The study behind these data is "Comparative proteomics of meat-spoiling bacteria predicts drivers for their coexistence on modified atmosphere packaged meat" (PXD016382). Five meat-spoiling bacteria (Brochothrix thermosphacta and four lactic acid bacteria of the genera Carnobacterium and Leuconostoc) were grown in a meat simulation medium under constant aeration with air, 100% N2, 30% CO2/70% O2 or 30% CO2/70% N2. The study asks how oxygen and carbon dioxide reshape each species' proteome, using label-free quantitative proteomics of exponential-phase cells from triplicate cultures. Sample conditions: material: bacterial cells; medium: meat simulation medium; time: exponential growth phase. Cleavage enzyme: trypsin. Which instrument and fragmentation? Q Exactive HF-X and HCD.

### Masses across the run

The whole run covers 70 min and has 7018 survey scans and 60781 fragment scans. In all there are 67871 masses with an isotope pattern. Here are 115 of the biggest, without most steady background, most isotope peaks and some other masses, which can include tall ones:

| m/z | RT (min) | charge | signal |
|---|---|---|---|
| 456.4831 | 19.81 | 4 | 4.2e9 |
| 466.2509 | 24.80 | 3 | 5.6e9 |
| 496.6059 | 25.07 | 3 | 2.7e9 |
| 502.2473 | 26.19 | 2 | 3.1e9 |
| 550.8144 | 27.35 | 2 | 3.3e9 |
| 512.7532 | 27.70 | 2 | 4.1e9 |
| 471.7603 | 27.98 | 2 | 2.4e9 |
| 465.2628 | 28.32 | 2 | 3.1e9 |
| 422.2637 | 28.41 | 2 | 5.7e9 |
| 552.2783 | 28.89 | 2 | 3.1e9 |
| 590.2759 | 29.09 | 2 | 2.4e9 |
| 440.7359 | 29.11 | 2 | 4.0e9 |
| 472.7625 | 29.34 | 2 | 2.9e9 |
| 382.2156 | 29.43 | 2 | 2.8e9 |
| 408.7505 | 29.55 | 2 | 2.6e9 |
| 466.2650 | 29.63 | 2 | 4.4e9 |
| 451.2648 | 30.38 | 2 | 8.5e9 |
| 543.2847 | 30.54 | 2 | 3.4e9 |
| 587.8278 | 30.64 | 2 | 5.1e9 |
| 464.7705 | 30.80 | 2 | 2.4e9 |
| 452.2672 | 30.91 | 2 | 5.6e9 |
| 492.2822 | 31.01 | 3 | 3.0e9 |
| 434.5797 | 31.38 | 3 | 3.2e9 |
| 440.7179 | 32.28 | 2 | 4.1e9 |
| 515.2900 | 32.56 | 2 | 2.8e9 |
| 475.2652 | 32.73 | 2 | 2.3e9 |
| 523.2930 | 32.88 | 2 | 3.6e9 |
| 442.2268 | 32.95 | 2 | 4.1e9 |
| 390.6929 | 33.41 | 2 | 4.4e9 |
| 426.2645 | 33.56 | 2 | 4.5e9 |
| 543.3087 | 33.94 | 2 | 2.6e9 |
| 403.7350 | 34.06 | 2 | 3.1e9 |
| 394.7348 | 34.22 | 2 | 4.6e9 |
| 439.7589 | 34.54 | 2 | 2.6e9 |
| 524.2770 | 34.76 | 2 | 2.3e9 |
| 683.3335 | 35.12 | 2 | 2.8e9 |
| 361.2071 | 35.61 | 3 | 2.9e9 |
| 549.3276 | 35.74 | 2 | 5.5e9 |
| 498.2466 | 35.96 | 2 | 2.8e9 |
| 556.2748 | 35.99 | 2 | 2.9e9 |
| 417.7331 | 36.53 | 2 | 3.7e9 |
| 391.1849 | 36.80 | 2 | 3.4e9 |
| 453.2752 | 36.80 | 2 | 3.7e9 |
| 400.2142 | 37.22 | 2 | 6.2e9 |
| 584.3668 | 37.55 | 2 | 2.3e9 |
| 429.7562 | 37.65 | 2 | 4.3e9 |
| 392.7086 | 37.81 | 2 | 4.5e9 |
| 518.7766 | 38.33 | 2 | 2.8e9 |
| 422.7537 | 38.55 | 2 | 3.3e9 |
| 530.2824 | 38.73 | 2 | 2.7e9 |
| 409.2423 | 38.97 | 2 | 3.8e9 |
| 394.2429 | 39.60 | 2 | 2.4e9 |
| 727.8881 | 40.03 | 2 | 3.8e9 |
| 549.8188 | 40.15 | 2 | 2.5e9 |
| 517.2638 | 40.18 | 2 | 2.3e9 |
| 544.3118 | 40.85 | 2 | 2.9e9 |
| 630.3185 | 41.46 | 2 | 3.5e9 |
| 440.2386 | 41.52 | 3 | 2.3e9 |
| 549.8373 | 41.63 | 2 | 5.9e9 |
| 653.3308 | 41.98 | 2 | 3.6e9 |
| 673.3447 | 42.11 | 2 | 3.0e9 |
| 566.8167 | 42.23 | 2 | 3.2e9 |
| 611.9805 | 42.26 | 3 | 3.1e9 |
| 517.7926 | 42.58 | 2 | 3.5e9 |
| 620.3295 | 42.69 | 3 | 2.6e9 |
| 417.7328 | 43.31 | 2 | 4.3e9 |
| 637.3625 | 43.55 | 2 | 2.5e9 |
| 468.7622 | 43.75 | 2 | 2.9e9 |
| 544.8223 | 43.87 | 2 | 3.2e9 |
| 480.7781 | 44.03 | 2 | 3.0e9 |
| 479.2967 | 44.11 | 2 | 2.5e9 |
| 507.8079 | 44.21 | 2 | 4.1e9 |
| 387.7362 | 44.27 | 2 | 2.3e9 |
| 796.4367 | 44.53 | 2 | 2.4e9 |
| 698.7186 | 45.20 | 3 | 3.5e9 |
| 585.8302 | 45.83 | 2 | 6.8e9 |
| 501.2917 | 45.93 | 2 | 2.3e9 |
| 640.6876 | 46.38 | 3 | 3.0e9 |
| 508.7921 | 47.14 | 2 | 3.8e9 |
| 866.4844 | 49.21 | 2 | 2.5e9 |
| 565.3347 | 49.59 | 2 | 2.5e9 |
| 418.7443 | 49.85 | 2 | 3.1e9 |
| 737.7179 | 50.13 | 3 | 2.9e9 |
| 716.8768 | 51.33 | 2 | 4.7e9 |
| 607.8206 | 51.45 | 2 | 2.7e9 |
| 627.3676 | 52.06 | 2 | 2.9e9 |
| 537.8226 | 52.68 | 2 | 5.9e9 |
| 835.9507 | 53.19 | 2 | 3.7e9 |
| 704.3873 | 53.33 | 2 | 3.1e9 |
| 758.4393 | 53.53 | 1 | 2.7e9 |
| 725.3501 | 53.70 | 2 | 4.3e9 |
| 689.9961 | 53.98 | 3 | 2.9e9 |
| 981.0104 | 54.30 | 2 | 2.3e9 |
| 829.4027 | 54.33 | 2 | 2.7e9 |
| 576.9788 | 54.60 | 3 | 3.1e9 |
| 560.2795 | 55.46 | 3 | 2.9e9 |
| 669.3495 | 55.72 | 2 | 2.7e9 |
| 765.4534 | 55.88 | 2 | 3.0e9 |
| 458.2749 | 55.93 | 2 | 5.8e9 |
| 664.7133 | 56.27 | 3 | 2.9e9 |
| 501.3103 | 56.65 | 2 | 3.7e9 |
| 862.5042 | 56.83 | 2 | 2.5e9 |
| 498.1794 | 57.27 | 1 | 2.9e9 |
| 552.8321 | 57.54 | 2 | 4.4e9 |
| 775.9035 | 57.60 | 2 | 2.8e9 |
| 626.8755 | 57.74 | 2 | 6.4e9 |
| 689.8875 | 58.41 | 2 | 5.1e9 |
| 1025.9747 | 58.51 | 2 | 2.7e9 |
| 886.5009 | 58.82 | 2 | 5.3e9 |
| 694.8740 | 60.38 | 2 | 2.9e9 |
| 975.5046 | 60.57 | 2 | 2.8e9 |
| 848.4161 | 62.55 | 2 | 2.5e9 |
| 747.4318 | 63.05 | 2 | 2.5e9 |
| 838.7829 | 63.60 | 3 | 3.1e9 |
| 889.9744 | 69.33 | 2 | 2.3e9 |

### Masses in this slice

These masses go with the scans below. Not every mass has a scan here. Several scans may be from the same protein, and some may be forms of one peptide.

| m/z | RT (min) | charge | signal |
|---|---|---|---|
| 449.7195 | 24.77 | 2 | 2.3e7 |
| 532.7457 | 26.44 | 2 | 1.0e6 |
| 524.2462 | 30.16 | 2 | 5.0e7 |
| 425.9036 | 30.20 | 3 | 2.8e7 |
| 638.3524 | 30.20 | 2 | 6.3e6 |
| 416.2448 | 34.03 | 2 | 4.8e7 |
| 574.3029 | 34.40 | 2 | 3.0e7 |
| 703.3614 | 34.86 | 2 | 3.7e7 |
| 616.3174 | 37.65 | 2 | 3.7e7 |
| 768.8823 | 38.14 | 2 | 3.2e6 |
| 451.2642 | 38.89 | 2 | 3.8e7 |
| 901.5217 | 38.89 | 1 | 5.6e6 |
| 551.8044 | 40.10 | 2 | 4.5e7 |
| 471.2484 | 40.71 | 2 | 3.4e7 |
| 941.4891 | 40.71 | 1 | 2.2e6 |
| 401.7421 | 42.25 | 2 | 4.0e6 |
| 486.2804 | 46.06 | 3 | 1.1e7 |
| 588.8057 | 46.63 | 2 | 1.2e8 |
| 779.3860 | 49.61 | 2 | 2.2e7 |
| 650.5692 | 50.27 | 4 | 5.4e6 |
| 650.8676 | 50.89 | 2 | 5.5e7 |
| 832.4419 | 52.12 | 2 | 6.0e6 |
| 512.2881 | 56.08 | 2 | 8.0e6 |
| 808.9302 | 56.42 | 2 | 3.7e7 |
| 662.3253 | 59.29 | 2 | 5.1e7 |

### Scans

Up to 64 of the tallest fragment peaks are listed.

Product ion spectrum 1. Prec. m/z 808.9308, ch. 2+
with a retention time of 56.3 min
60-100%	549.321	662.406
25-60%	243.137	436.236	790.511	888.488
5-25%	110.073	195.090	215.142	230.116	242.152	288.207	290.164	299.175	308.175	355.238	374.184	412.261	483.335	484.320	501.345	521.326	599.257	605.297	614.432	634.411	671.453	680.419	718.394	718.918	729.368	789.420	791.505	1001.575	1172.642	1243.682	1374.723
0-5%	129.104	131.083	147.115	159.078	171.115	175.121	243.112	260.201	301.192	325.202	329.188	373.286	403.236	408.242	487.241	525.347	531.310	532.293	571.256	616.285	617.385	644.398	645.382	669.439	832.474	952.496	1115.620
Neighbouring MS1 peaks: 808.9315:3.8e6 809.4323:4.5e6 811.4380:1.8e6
Rank 1: IEMAGNIVALSDDIR
Est. probability: 0.99
Explained peaks: y1 175.12, a2 215.14, internal AGN 243.11, b2 243.14, y2 288.21, y3 403.24, y8-NH3++ 436.24, b6-NH3 599.26, y5 605.30, b6 616.29, b7 729.37, y7 789.42, y8 888.49, y9 1001.58, y10 1115.62, y11 1172.64, y12 1243.68, y13 1374.72

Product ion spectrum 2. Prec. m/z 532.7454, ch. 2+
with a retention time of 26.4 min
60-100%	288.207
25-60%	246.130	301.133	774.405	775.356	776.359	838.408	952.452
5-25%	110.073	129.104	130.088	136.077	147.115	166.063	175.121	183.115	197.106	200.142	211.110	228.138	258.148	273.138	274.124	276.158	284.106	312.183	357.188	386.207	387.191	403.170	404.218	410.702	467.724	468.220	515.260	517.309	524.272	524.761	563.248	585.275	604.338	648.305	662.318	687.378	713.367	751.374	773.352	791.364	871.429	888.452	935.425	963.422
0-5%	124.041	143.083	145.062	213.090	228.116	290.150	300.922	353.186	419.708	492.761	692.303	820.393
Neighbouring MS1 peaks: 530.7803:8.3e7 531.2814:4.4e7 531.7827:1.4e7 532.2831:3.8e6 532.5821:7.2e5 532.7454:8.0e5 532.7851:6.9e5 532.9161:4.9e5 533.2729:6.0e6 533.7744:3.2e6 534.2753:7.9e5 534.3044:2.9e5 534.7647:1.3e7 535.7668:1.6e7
Rank 1: none found

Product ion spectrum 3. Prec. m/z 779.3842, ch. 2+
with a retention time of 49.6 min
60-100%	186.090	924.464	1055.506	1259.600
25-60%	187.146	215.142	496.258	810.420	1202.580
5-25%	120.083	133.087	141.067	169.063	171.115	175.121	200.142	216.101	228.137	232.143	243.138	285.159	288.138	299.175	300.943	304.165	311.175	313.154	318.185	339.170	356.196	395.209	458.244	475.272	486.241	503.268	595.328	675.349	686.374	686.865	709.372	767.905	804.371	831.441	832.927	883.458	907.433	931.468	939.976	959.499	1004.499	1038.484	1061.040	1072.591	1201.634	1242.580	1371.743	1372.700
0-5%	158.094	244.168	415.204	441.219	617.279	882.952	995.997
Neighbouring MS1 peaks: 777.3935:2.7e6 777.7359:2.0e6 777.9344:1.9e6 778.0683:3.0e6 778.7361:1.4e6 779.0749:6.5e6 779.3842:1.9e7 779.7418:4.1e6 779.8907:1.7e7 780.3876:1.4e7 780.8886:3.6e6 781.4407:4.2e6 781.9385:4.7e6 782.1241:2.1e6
Rank 1: ANLGFMNTNVTYGR
Est. probability: 0.99
Explained peaks: imm(F) 120.08, a2 158.09, b2-NH3 169.06, internal LG 171.12, y1 175.12, b2 186.09, internal NL-CO 200.14, internal NT 216.10, internal NL 228.14, y2 232.14, internal NLG 285.16, b3 299.18, internal LGF 318.19, b4-NH3 339.17, b4 356.20, y3 395.21, a5 475.27, b5-NH3 486.24, y4 496.26, b5 503.27, y5 595.33, b6-NH3 617.28, y6 709.37, y7 810.42, y8-NH3 907.43, y8 924.46, y9-NH3 1038.48, y9 1055.51, y10 1202.58, y11-NH3 1242.58, y11 1259.60

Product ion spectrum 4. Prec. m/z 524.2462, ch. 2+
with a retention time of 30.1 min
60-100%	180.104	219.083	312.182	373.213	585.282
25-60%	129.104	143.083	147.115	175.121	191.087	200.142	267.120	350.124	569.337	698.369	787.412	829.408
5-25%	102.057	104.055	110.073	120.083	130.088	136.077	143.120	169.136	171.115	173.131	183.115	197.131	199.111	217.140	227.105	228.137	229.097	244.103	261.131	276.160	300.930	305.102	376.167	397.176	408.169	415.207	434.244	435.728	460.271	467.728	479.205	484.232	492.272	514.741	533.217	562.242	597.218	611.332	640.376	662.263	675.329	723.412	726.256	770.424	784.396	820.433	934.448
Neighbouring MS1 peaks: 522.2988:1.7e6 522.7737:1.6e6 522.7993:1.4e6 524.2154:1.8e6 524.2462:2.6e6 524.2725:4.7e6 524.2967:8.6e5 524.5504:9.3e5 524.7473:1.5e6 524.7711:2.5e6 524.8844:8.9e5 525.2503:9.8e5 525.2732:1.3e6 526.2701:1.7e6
Rank 1: SMMITGDHR
Est. probability: 0.99
Explained peaks: imm(M) 104.06, imm(H) 110.07, y1 175.12, a2 191.09, b2 219.08, y2 312.18, b3 350.12, y7++ 415.21, y4 484.23, y5 585.28, y6 698.37, y7 829.41
Likely interfering peptide: LM[Oxidation]M[Oxidation]APVPEK, charge 2, m/z 524.27; its peaks: y1 147.12, b2 261.13, y2 276.16, y3 373.21, b3 408.17, b4 479.21, y5 569.34, y6 640.38, b6 675.33, y7 787.41, y8 934.45

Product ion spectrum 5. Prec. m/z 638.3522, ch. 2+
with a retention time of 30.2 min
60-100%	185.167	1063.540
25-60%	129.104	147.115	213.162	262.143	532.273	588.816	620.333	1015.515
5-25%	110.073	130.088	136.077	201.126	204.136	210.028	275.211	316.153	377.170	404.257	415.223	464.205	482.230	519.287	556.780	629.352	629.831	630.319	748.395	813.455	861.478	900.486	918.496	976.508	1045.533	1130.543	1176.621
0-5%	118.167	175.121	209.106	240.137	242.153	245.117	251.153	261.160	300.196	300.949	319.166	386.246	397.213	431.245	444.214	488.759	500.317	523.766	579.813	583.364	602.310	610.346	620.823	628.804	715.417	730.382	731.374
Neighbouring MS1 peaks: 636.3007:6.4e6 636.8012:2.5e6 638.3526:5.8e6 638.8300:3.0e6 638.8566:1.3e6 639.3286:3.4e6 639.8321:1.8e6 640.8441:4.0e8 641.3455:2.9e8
Rank 1: VLSDLQTDEKK
Est. probability: 0.99
Explained peaks: y1-H2O 129.10, y1-NH3 130.09, y1 147.12, a2 185.17, internal LS 201.13, b2 213.16, internal LQ 242.15, y2 275.21, b3 300.20, internal LSD 316.15, y3-H2O 386.25, b4-H2O 397.21, y3 404.26, b4 415.22, y7++ 431.25, internal SDLQ 444.21, y8++ 488.76, y4 519.29, y9-NH3++ 523.77, y9++ 532.27, b10-NH3++ 556.78, y10-H2O++ 579.81, y10++ 588.82, y5 620.33, precursor-H2O++ 629.35, precursor-NH3++ 629.83, y6-H2O 730.38, y6-NH3 731.37, y6 748.40, y7 861.48, y8 976.51, y9-H2O 1045.53, y9 1063.54, y10 1176.62

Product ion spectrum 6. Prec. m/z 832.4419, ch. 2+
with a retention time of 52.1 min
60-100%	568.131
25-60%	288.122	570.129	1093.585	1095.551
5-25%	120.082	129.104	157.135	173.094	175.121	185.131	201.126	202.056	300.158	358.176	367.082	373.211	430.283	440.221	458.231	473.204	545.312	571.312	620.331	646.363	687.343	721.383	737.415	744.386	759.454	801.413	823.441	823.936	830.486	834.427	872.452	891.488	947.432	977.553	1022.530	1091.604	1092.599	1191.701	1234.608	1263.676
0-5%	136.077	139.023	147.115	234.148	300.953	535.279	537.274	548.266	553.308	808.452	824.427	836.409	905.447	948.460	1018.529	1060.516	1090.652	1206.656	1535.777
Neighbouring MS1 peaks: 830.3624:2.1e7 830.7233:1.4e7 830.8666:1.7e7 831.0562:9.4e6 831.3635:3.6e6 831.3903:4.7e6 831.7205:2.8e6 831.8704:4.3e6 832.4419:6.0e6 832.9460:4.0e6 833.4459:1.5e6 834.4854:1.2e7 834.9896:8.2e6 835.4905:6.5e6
Rank 1: TADIGIAMGITGTEVSK
Est. probability: 0.99
Explained peaks: y1-H2O 129.10, y1 147.12, b2 173.09, y2 234.15, b3 288.12, internal ADI 300.16, internal ITGT 373.21, b5-H2O 440.22, b5 458.23, b6-H2O 553.31, b6 571.31, y6 620.33, y7 721.38, precursor-H2O++ 823.44, precursor-NH3++ 823.94, y9 891.49, y10 1022.53, y12 1206.66, y13 1263.68

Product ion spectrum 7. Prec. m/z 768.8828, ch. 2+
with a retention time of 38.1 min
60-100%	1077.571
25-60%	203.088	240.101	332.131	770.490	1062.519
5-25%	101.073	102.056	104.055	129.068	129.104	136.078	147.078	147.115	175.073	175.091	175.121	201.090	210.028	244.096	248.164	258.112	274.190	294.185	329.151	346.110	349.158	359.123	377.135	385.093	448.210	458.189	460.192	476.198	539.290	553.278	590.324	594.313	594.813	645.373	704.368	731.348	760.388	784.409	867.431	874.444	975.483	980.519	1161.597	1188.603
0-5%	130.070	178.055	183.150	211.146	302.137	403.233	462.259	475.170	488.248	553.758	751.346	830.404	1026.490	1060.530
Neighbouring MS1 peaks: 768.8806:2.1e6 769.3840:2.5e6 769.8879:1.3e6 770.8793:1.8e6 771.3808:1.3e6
Rank 1: MAEQPLYNQDVTK
Est. probability: 0.99
Explained peaks: imm(Q) 101.07, imm(E) 102.06, imm(M) 104.06, y1-H2O 129.10, imm(Y) 136.08, y1 147.12, a2 175.09, internal PL-CO 183.15, internal AE 201.09, b2 203.09, internal PL 211.15, internal EQ-H2O 240.10, internal QD 244.10, y2 248.16, internal EQ 258.11, internal AEQ 329.15, b3 332.13, b4 460.19, y4 462.26, y9++ 539.29, y5 590.32, y10-H2O++ 594.31, y10-H2O++ 13C 594.81, y6 704.37, internal PLYNQD 731.35, y7 867.43, y8 980.52, y9 1077.57, y10-NH3 1188.60

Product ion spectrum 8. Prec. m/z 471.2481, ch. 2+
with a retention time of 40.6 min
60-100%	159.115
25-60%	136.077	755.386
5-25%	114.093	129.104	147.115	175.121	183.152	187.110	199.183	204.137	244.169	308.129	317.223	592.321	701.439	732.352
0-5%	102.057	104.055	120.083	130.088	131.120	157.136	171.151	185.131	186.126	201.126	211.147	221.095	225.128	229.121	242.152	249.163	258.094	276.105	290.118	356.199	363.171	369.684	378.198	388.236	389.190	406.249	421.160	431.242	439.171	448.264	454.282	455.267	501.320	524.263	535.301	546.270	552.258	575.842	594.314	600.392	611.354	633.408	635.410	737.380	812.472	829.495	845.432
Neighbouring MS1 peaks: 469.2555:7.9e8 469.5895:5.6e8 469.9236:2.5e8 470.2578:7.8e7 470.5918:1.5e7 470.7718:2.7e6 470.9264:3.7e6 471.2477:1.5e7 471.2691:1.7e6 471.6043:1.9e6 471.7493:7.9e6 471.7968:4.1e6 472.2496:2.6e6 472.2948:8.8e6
Rank 1: SVYGSMLGK
Est. probability: 0.99
Explained peaks: imm(M) 104.06, y1-H2O 129.10, y1-NH3 130.09, imm(Y) 136.08, y1 147.12, a2 159.12, y2-H2O 186.13, b2 187.11, y2 204.14, internal YG 221.10, internal GSM-H2O 258.09, internal GSM 276.11, internal YGS-H2O 290.12, internal YGS 308.13, y3 317.22, y7-NH3++ 369.68, y7++ 378.20, b4-H2O 389.19, y4-NH3 431.24, internal YGSM 439.17, y4 448.26, y5 535.30, y6 592.32, y7-H2O 737.38, y7 755.39

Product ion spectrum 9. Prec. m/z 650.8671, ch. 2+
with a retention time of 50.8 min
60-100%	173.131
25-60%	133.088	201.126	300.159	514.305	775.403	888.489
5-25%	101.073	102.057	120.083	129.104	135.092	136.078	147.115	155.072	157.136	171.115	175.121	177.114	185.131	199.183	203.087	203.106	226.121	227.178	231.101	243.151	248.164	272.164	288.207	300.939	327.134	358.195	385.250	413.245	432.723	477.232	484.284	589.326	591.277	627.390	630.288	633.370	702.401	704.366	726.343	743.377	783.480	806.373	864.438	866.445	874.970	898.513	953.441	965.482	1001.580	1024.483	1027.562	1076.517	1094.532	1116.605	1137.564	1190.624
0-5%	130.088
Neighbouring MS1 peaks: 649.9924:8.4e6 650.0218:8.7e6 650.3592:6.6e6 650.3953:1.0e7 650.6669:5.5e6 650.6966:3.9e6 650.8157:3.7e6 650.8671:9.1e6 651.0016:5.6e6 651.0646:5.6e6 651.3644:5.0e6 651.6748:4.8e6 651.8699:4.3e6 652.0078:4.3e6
Rank 1: LADILALNNDTK
Est. probability: 0.99
Explained peaks: y1-H2O 129.10, y1-NH3 130.09, y1 147.12, a2 157.14, b2 185.13, y2 248.16, a3 272.16, b3 300.16, a4 385.25, b4 413.25, y4 477.23, y5 591.28, y6 704.37, y7 775.40, y8 888.49, y9 1001.58, y10 1116.61
Likely interfering peptide: TENGYIGDPTETALIAFNENHHR, charge 4, m/z 650.57; its peaks: y1 175.12, b2 231.10, y6 806.37, y7 953.44, y8 1024.48, y9 1137.56

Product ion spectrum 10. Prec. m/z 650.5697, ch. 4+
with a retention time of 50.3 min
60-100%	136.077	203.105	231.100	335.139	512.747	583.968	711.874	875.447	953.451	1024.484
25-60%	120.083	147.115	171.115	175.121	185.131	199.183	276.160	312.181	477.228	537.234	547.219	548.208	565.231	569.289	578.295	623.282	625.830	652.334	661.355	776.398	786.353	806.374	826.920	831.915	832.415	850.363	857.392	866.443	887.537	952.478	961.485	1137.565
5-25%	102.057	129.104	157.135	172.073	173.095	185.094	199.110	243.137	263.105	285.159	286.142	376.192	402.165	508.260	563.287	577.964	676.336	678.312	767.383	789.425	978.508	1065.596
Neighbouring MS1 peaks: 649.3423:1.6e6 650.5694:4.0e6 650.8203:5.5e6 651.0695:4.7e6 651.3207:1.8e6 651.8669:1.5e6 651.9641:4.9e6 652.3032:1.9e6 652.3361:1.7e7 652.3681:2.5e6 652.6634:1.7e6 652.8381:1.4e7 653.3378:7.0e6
Rank 1: TENGYIGDPTETALIAFNENHHR
Est. probability: 0.99
Explained peaks: imm(E) 102.06, imm(F) 120.08, imm(Y) 136.08, internal AL-CO 157.14, internal IG 171.12, internal NG 172.07, internal TA 173.10, y1 175.12, internal AL 185.13, internal PT 199.11, a2 203.11, b2 231.10, internal IGD 286.14, y2 312.18, internal NGY 335.14, b4 402.17, y7++ 477.23, y8++ 512.75, a5 537.23, b5-H2O 547.22, b5-NH3 548.21, y4 563.29, b5 565.23, y9++ 569.29, y15+++ 583.97, y10++ 625.83, y11++ 661.36, b6 678.31, y12++ 711.87, y13-H2O++ 767.38, y13++ 776.40, y6 806.37, y14++ 826.92, b8 850.36, y15-H2O++ 866.44, y15++ 875.45, y17-H2O++ 952.48, y7 953.45, y8 1024.48, y9 1137.57
Likely interfering peptide: LENGHLAGSVLAYDDAFR, charge 3, m/z 650.00; its peaks: b2 243.14, y4 508.26, y5 623.28, y6 786.35, y7 857.39, b10 978.51

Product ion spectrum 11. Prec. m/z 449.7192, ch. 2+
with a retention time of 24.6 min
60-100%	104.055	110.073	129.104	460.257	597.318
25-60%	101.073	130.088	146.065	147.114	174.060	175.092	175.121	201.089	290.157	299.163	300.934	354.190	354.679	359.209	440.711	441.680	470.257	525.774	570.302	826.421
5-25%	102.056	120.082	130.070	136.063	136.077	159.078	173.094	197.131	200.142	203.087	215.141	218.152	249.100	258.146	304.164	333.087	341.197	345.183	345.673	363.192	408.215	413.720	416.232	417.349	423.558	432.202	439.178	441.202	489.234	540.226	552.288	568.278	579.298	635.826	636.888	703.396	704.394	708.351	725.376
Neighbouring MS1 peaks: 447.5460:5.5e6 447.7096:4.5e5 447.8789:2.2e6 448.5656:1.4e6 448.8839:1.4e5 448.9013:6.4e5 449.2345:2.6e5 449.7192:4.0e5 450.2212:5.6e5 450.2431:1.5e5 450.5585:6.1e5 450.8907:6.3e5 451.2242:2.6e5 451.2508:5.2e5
Rank 1: [Acetyl]-MQHTPSR
Est. probability: 0.99
Explained peaks: imm(Q) 101.07, imm(M) 104.06, imm(H) 110.07, a1 146.07, b1 174.06, y1 175.12, y5-H2O++ 290.16, y5++ 299.16, y3-H2O 341.20, y6-H2O++ 354.19, y6-NH3++ 354.68, y3 359.21, y6++ 363.19, b3 439.18, precursor-H2O++ 440.71, precursor-NH3++ 441.20, y4 460.26, b4 540.23, y5-H2O 579.30, y5 597.32, y6-NH3 708.35, y6 725.38

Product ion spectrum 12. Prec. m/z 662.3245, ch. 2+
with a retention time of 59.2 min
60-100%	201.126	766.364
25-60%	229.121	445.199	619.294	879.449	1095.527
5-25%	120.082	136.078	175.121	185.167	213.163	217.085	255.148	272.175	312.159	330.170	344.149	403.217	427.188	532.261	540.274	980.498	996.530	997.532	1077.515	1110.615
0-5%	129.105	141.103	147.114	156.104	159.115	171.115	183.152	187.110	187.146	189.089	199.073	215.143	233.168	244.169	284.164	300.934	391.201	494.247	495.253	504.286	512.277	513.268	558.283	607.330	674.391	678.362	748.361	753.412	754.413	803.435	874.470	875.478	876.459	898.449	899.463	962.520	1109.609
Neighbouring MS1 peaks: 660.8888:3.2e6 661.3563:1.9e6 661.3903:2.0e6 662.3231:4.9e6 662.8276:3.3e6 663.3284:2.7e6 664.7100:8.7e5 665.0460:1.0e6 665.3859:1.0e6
Rank 1: DIDTLFSEMPR
Est. probability: 0.99
Explained peaks: imm(F) 120.08, y1 175.12, internal TL-CO 187.15, internal DT-CO 189.09, internal DT-H2O 199.07, a2 201.13, internal TL 215.14, internal DT 217.09, b2 229.12, y2-NH3 255.15, y2 272.18, internal IDT-H2O 312.16, internal IDT 330.17, b3 344.15, y3 403.22, b4-H2O 427.19, b4 445.20, y4 532.26, b5-H2O 540.27, b5 558.28, y5 619.29, y6-H2O 748.36, y6 766.36, y7 879.45, y8 980.50, y9-H2O 1077.52, y9 1095.53

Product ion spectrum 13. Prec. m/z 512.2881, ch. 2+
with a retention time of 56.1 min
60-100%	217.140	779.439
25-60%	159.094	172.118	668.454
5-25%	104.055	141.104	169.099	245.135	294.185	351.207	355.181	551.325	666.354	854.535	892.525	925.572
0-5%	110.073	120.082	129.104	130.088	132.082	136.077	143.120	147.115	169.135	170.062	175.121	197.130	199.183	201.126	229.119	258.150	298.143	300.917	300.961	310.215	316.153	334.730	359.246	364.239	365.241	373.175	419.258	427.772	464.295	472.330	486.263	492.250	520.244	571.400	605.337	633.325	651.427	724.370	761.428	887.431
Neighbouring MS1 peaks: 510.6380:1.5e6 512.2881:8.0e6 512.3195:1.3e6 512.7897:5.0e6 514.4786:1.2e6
Rank 1: MILDSLGFK
Est. probability: 0.99
Explained peaks: imm(M) 104.06, imm(F) 120.08, y1-H2O 129.10, y1-NH3 130.09, y1 147.12, internal SL 201.13, a2 217.14, internal LD 229.12, b2 245.14, internal SLG 258.15, y2 294.19, internal LDS-H2O 298.14, internal LDS 316.15, y3 351.21, internal DSLG 373.18, y4 464.30, y5 551.33, y6 666.35, y7-H2O 761.43, y7 779.44, y8 892.53

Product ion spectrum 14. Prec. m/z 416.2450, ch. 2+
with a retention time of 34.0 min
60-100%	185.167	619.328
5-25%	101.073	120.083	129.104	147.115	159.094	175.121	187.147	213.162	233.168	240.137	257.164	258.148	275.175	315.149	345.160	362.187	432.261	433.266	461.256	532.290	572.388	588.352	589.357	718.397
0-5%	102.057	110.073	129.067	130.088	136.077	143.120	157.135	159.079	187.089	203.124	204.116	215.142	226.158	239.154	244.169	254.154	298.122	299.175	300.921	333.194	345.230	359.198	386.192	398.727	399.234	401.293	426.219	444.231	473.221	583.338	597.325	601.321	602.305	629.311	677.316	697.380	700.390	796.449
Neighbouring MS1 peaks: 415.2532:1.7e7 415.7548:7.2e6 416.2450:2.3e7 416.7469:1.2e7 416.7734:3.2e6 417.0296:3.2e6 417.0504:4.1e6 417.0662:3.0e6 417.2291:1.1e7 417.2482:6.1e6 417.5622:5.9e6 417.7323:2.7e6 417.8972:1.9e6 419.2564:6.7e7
Rank 1: IVSAWQK
Est. probability: 0.98
Explained peaks: imm(Q) 101.07, y1-H2O 129.10, y1-NH3 130.09, y1 147.12, internal SA 159.08, imm(W) 159.09, a2 185.17, b2 213.16, y2-H2O 257.16, y2-NH3 258.15, y2 275.18, internal WQ 315.15, internal SAW 345.16, y3-NH3 444.23, y3 461.26, internal SAWQ 473.22, y4 532.29, y5-H2O 601.32, y5-NH3 602.31, y5 619.33, y6-H2O 700.39, y6 718.40
Likely interfering peptide: AGIGVVASR, charge 2, m/z 415.25; its peaks: b2 129.07, y1 175.12, b4 299.18, y3 333.19, y4 432.26, y6 588.35

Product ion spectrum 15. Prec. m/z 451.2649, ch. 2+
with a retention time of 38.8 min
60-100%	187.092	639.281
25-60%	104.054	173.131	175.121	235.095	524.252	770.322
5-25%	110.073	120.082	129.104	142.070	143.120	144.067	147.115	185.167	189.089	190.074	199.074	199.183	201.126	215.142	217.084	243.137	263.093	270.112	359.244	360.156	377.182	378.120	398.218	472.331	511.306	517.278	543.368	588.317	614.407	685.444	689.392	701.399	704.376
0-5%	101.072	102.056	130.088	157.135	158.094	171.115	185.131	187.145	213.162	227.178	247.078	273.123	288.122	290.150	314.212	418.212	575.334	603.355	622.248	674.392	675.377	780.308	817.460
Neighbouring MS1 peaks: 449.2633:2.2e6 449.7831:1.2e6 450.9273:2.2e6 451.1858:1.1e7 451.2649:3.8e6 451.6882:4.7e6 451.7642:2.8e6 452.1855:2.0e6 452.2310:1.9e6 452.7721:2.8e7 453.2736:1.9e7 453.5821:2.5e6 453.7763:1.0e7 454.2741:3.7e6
Rank 1: DTAAAIAIR
Est. probability: 0.99
Explained peaks: y1-NH3 158.09, y1 175.12, a2 189.09, b2-H2O 199.07, b2 217.08, b3-H2O 270.11, b3 288.12, y3 359.24, y4 472.33, y5 543.37, y6 614.41, y7 685.44

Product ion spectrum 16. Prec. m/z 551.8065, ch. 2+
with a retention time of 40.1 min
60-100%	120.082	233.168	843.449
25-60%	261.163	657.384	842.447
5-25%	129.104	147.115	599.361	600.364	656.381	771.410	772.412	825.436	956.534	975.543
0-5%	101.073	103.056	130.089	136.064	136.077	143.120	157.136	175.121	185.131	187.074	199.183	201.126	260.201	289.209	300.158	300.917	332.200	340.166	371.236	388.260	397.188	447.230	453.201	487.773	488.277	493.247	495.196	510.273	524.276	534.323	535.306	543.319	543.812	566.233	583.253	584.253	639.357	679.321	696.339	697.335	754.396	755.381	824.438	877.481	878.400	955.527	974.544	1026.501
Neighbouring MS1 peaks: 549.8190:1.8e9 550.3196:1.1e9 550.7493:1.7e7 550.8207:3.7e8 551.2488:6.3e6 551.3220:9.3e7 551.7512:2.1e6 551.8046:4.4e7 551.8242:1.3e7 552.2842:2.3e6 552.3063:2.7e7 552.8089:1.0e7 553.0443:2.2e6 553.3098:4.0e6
Rank 1: FLADGPNQLK
Est. probability: 0.99
Explained peaks: imm(Q) 101.07, imm(F) 120.08, y1-H2O 129.10, y1-NH3 130.09, y1 147.12, internal LA-CO 157.14, internal LA 185.13, internal AD 187.07, a2 233.17, y2 260.20, b2 261.16, internal LAD 300.16, b3 332.20, internal PNQ 340.17, y3-NH3 371.24, y3 388.26, internal GPNQ 397.19, b4 447.23, y5 599.36, y6-NH3 639.36, y6 656.38, b7-H2O 697.34, y7 771.41, y8-H2O 824.44, y8 842.45, y9 955.53

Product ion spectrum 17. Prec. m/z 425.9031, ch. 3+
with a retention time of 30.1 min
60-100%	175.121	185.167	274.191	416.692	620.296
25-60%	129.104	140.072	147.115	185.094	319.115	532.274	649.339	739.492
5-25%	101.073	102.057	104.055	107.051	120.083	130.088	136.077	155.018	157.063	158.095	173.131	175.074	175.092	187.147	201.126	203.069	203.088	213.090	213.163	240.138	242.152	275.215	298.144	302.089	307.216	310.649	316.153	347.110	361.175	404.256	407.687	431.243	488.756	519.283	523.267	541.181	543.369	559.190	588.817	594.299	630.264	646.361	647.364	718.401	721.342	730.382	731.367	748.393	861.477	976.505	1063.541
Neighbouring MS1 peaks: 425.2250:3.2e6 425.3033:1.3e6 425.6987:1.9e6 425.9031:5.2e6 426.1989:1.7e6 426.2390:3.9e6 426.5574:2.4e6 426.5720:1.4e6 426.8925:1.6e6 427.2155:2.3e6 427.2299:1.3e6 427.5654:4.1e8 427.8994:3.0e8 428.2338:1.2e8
Same neutral mass as scan 5, at another charge and at about the same time. Recurring here: scan 5's y6, y7, y7++, y8, y8++, y9, y9++ and y10++.
Rank 1: VLSDLQTDEKK
Est. probability: 0.99
Explained peaks: imm(Q) 101.07, imm(E) 102.06, y1-H2O 129.10, y1-NH3 130.09, y1 147.12, a2 185.17, b2 213.16, internal LSD-H2O 298.14, internal LSD 316.15, y3 404.26, y7++ 431.24, y8++ 488.76, y4 519.28, y9-H2O++ 523.27, y9++ 532.27, y10++ 588.82, y6-H2O 730.38, y6-NH3 731.37, y6 748.39, y7 861.48, y8 976.51, y9 1063.54

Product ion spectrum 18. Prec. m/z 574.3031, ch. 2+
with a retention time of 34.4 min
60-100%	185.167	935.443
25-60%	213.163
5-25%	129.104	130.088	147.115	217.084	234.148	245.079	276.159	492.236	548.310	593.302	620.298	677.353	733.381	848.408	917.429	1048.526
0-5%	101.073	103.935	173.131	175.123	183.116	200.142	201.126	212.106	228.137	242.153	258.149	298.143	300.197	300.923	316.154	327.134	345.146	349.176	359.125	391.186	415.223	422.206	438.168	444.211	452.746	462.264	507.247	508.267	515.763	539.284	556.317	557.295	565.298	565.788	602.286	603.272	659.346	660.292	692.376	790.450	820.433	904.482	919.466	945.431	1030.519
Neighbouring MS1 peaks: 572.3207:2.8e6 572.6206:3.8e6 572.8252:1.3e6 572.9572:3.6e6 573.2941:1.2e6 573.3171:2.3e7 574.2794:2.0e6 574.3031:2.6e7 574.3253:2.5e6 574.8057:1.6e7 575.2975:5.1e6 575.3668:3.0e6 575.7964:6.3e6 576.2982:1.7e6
Compared with scan 17, the neutral mass is about 128.10 Da lighter. The peaks in common include that scan's b2 and y1. Moved by the same mass: that scan's y3 to 276.16 (y2 here), y4 to 391.19 (y3 here), y6 to 620.30 (y5 here), y7 to 733.38 (y6 here), y8 to 848.41 (y7 here).
Rank 1: VLSDLQTDEK
Est. probability: 0.99
Explained peaks: imm(Q) 101.07, y1-H2O 129.10, y1-NH3 130.09, y1 147.12, internal LS-CO 173.13, internal LS-H2O 183.12, a2 185.17, internal LS 201.13, b2 213.16, internal TD 217.08, internal LQ 242.15, internal DE 245.08, y2-H2O 258.15, y2 276.16, internal LSD-H2O 298.14, b3 300.20, internal LSD 316.15, internal QTD-H2O 327.13, internal QTD 345.15, y3 391.19, b4 415.22, internal SDLQ 444.21, y4 492.24, y9-H2O++ 515.76, precursor-H2O++ 565.30, precursor-NH3++ 565.79, y5-H2O 602.29, y5-NH3 603.27, y5 620.30, y6 733.38, y7 848.41, y8-H2O 917.43, y8 935.44, y9-H2O 1030.52, y9 1048.53

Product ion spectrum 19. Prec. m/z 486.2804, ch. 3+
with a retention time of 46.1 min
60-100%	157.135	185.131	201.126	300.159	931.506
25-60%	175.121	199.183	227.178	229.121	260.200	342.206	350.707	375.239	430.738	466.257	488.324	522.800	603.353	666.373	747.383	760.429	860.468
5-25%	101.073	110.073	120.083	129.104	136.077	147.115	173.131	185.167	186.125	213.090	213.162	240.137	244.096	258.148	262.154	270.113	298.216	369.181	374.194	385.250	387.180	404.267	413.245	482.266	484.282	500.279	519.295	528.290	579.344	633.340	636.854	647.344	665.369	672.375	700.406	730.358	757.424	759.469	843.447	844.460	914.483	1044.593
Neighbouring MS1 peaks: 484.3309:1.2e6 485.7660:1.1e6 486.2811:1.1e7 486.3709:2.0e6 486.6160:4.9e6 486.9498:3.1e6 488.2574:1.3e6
Against scan 9, this peptide measures about 156.10 Da heavier. The peaks in common include that scan's b2, b3 and b4. Shifted by that mass: that scan's y2 to 404.27 (y3 here), y4 to 633.34 (y5 here), y5 to 747.38 (y6 here), y6 to 860.47 (y7 here), y7 to 931.51 (y8 here).
Rank 1: LADILALNNDTKR
Est. probability: 0.99
Explained peaks: a2 157.14, y1 175.12, b2 185.13, internal IL-CO 199.18, internal DI-CO 201.13, internal IL 227.18, internal DI 229.12, internal ILA 298.22, b3 300.16, internal DIL 342.21, y6++ 374.19, a4 385.25, y3 404.27, b4 413.25, y7++ 430.74, y8++ 466.26, y4 519.30, y9++ 522.80, y10++ 579.34, y5 633.34, y11++ 636.85, y12++ 672.38, y6-NH3 730.36, y6 747.38, y7-NH3 843.45, y7 860.47, y8-NH3 914.48, y8 931.51, y9 1044.59
Likely interfering peptide: EKEILSGPDILSR, charge 3, m/z 486.28; its peaks: b2 258.15, y2 262.15, y3 375.24, y4 488.32, b4 500.28, y5 603.35, y6 700.41, b7 757.42, y8 844.46

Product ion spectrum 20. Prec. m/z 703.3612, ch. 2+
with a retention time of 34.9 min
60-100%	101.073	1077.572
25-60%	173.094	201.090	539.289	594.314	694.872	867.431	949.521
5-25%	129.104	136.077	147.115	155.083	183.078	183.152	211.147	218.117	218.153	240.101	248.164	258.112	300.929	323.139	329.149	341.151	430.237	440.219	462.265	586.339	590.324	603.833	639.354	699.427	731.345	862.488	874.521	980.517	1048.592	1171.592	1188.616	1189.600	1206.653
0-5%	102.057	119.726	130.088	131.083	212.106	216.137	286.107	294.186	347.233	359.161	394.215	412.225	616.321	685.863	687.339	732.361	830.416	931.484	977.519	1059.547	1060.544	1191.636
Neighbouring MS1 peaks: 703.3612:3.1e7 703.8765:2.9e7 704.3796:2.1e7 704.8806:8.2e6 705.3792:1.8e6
Relative to scan 7, the neutral mass is about 131.04 Da lighter. Recurring here: scan 7's y1, y2, y4, y5, y7, y8 and y9. Moved by the same mass: scan 7's b3 to 201.09 (b2 here), b4 to 329.15 (b3 here).
Rank 1: AEQPLYNQDVTK
Est. probability: 0.99
Explained peaks: imm(Q) 101.07, imm(E) 102.06, y1-H2O 129.10, y1-NH3 130.09, imm(Y) 136.08, y1 147.12, a2 173.09, b2-H2O 183.08, internal PL-CO 183.15, b2 201.09, internal PL 211.15, y2 248.16, b3 329.15, y3 347.23, y4 462.27, b5 539.29, y5 590.32, y10-H2O++ 594.31, internal PLYNQ 616.32, y6-NH3 687.34, internal PLYNQD 731.35, y7 867.43, y8 980.52, y9-NH3 1060.54, y9 1077.57
Likely interfering peptide: EAGTVSYLRPDAK, charge 2, m/z 703.88; its peaks: y2 218.15, b3 258.11, b4 359.16, y4 430.24, y5 586.34, y6 699.43, y7 862.49, y8 949.52, b9 977.52, y9 1048.59, b11 1189.60

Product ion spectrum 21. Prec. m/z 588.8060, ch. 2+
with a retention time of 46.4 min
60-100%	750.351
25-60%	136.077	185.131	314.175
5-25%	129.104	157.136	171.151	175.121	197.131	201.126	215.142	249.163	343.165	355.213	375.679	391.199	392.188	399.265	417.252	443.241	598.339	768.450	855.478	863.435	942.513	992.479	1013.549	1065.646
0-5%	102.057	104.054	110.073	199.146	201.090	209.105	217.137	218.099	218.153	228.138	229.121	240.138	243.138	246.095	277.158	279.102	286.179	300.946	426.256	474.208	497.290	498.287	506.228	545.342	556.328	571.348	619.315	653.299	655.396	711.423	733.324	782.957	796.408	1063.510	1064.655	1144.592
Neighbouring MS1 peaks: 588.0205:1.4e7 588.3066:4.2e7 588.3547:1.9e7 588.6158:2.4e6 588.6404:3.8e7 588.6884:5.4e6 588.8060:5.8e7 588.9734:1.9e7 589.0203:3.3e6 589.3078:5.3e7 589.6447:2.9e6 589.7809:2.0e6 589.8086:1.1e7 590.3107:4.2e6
Rank 1: LAEIPFDSER
Est. probability: 0.99
Explained peaks: imm(E) 102.06, a2 157.14, y1 175.12, b2 185.13, internal AE 201.09, internal EI-CO 215.14, internal EI 243.14, a3 286.18, b3 314.18, y6++ 375.68, y3 391.20, y4 506.23, y5 653.30, y6-NH3 733.32, y6 750.35, y7 863.44, y8 992.48, y9 1063.51
Likely interfering peptide: LYDLNMASSGLTAAHAK, charge 3, m/z 588.31; its peaks: y2 218.15, b2 277.16, y3 355.21, b3 392.19, y5 497.29, y6 598.34, b5 619.32, y7 711.42, y8 768.45, y9 855.48, y10 942.51, y11 1013.55, y12 1144.59

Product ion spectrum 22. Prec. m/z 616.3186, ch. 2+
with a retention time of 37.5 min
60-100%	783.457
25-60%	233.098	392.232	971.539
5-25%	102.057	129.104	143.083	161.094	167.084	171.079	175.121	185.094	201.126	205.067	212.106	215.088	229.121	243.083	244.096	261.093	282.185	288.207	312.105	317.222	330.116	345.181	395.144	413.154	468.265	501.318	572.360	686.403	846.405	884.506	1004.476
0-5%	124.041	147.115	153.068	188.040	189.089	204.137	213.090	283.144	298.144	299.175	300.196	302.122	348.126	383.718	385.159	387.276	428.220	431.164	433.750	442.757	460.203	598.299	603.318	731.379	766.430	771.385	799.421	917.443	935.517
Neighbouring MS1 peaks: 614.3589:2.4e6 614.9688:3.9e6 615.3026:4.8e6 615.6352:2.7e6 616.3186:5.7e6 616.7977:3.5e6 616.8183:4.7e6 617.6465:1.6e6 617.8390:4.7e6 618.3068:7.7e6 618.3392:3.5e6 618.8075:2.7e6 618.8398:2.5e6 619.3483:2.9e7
Rank 1: EMSTPNANVIR
Est. probability: 0.99
Explained peaks: a1 102.06, internal ST-CO 161.09, internal ST-H2O 171.08, y1 175.12, internal ST 189.09, internal PN 212.11, a2 233.10, b2-H2O 243.08, b2 261.09, internal PNA 283.14, y2 288.21, b3-H2O 330.12, b3 348.13, y7-NH3++ 383.72, y3 387.28, y7++ 392.23, b4-H2O 431.16, y8-H2O++ 433.75, y8++ 442.76, y4 501.32, y5 572.36, y6 686.40, y7-NH3 766.43, y7 783.46, y8 884.51, y9 971.54
Likely interfering peptide: DLSADQEDAIR, charge 2, m/z 616.80; its peaks: b2 229.12, y5 603.32, y6 731.38, y7 846.41, y8 917.44, y9 1004.48

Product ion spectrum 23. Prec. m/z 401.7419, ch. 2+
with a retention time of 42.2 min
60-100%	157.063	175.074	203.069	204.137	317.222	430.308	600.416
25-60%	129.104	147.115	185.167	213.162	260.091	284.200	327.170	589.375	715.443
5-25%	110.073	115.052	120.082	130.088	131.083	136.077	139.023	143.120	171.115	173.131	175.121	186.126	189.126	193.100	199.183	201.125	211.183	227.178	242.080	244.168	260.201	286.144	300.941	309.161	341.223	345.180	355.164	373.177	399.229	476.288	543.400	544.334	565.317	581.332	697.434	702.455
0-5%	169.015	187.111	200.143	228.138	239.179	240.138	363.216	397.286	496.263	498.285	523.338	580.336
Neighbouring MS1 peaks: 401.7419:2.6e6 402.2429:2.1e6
Rank 1: SDGLLLGK
Est. probability: 0.99
Explained peaks: y1-H2O 129.10, y1-NH3 130.09, internal GL-CO 143.12, y1 147.12, internal GL 171.12, a2 175.07, y2-H2O 186.13, y2-NH3 187.11, internal LL-CO 199.18, b2 203.07, y2 204.14, internal LL 227.18, b3-H2O 242.08, b3 260.09, internal GLL 284.20, internal DGL 286.14, y3 317.22, a4 345.18, b4-H2O 355.16, b4 373.18, internal GLLL 397.29, internal DGLL 399.23, y4 430.31, b6-H2O 581.33, y6 600.42, y7-H2O 697.43, y7 715.44

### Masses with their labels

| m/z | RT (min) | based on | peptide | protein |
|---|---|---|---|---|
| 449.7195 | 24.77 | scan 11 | [Acetyl]-MQHTPSR | Rod shape-determining protein RodA (A0AB35G1C9) |
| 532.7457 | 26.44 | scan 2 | unknown | - |
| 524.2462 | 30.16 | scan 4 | SMMITGDHR | P-type Ca(2+) transporter (A0AB35G163) |
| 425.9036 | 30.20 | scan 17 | VLSDLQTDEKK | P-type Ca(2+) transporter (A0AB35G163) |
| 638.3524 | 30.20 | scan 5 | VLSDLQTDEKK | P-type Ca(2+) transporter (A0AB35G163) |
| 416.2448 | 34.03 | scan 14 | IVSAWQK | P-type Ca(2+) transporter (A0AB35G163) |
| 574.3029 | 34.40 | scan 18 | VLSDLQTDEK | P-type Ca(2+) transporter (A0AB35G163) |
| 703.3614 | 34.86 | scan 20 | AEQPLYNQDVTK | P-type Ca(2+) transporter (A0AB35G163) |
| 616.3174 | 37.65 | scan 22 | EMSTPNANVIR | P-type Ca(2+) transporter (A0AB35G163) |
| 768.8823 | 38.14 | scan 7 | MAEQPLYNQDVTK | P-type Ca(2+) transporter (A0AB35G163) |
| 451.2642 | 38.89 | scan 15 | DTAAAIAIR | P-type Ca(2+) transporter (A0AB35G163) |
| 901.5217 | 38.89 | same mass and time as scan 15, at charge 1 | DTAAAIAIR | P-type Ca(2+) transporter (A0AB35G163) |
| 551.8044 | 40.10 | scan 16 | FLADGPNQLK | P-type Ca(2+) transporter (A0AB35G163) |
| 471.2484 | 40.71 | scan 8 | SVYGSMLGK | P-type Ca(2+) transporter (A0AB35G163) |
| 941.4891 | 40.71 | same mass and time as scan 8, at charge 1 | SVYGSMLGK | P-type Ca(2+) transporter (A0AB35G163) |
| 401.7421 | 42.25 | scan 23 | SDGLLLGK | Rod shape-determining protein RodA (A0AB35G1C9) |
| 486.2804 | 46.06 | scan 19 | LADILALNNDTKR | P-type Ca(2+) transporter (A0AB35G163) |
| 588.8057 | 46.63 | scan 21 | LAEIPFDSER | P-type Ca(2+) transporter (A0AB35G163) |
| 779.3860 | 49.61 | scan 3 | ANLGFMNTNVTYGR | P-type Ca(2+) transporter (A0AB35G163) |
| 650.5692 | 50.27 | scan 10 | TENGYIGDPTETALIAFNENHHR | P-type Ca(2+) transporter (A0AB35G163) |
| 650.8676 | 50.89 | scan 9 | LADILALNNDTK | P-type Ca(2+) transporter (A0AB35G163) |
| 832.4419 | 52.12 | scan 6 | TADIGIAMGITGTEVSK | P-type Ca(2+) transporter (A0AB35G163) |
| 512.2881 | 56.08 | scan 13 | MILDSLGFK | Rod shape-determining protein RodA (A0AB35G1C9) |
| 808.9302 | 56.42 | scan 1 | IEMAGNIVALSDDIR | P-type Ca(2+) transporter (A0AB35G163) |
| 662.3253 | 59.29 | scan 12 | DIDTLFSEMPR | P-type Ca(2+) transporter (A0AB35G163) |

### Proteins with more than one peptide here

- Scans 1, 3, 4, 5, 6, 7, 8, 9, 10, 12, 14, 15, 16, 17, 18, 19, 20, 21 and 22: 18 peptides of P-type Ca(2+) transporter (KII88_09400, A0AB35G163). These scans cover residues 1-24, 35-44, 113-123, 193-206, 367-423, 454-468, 539-556, 604-610, 630-646 and 809-817 of its 887 residues.
- Scans 11, 13 and 23: 3 peptides of Rod shape-determining protein RodA (KII88_08635, A0AB35G1C9). These scans cover residues 1-7, 156-163 and 230-238 of its 406 residues.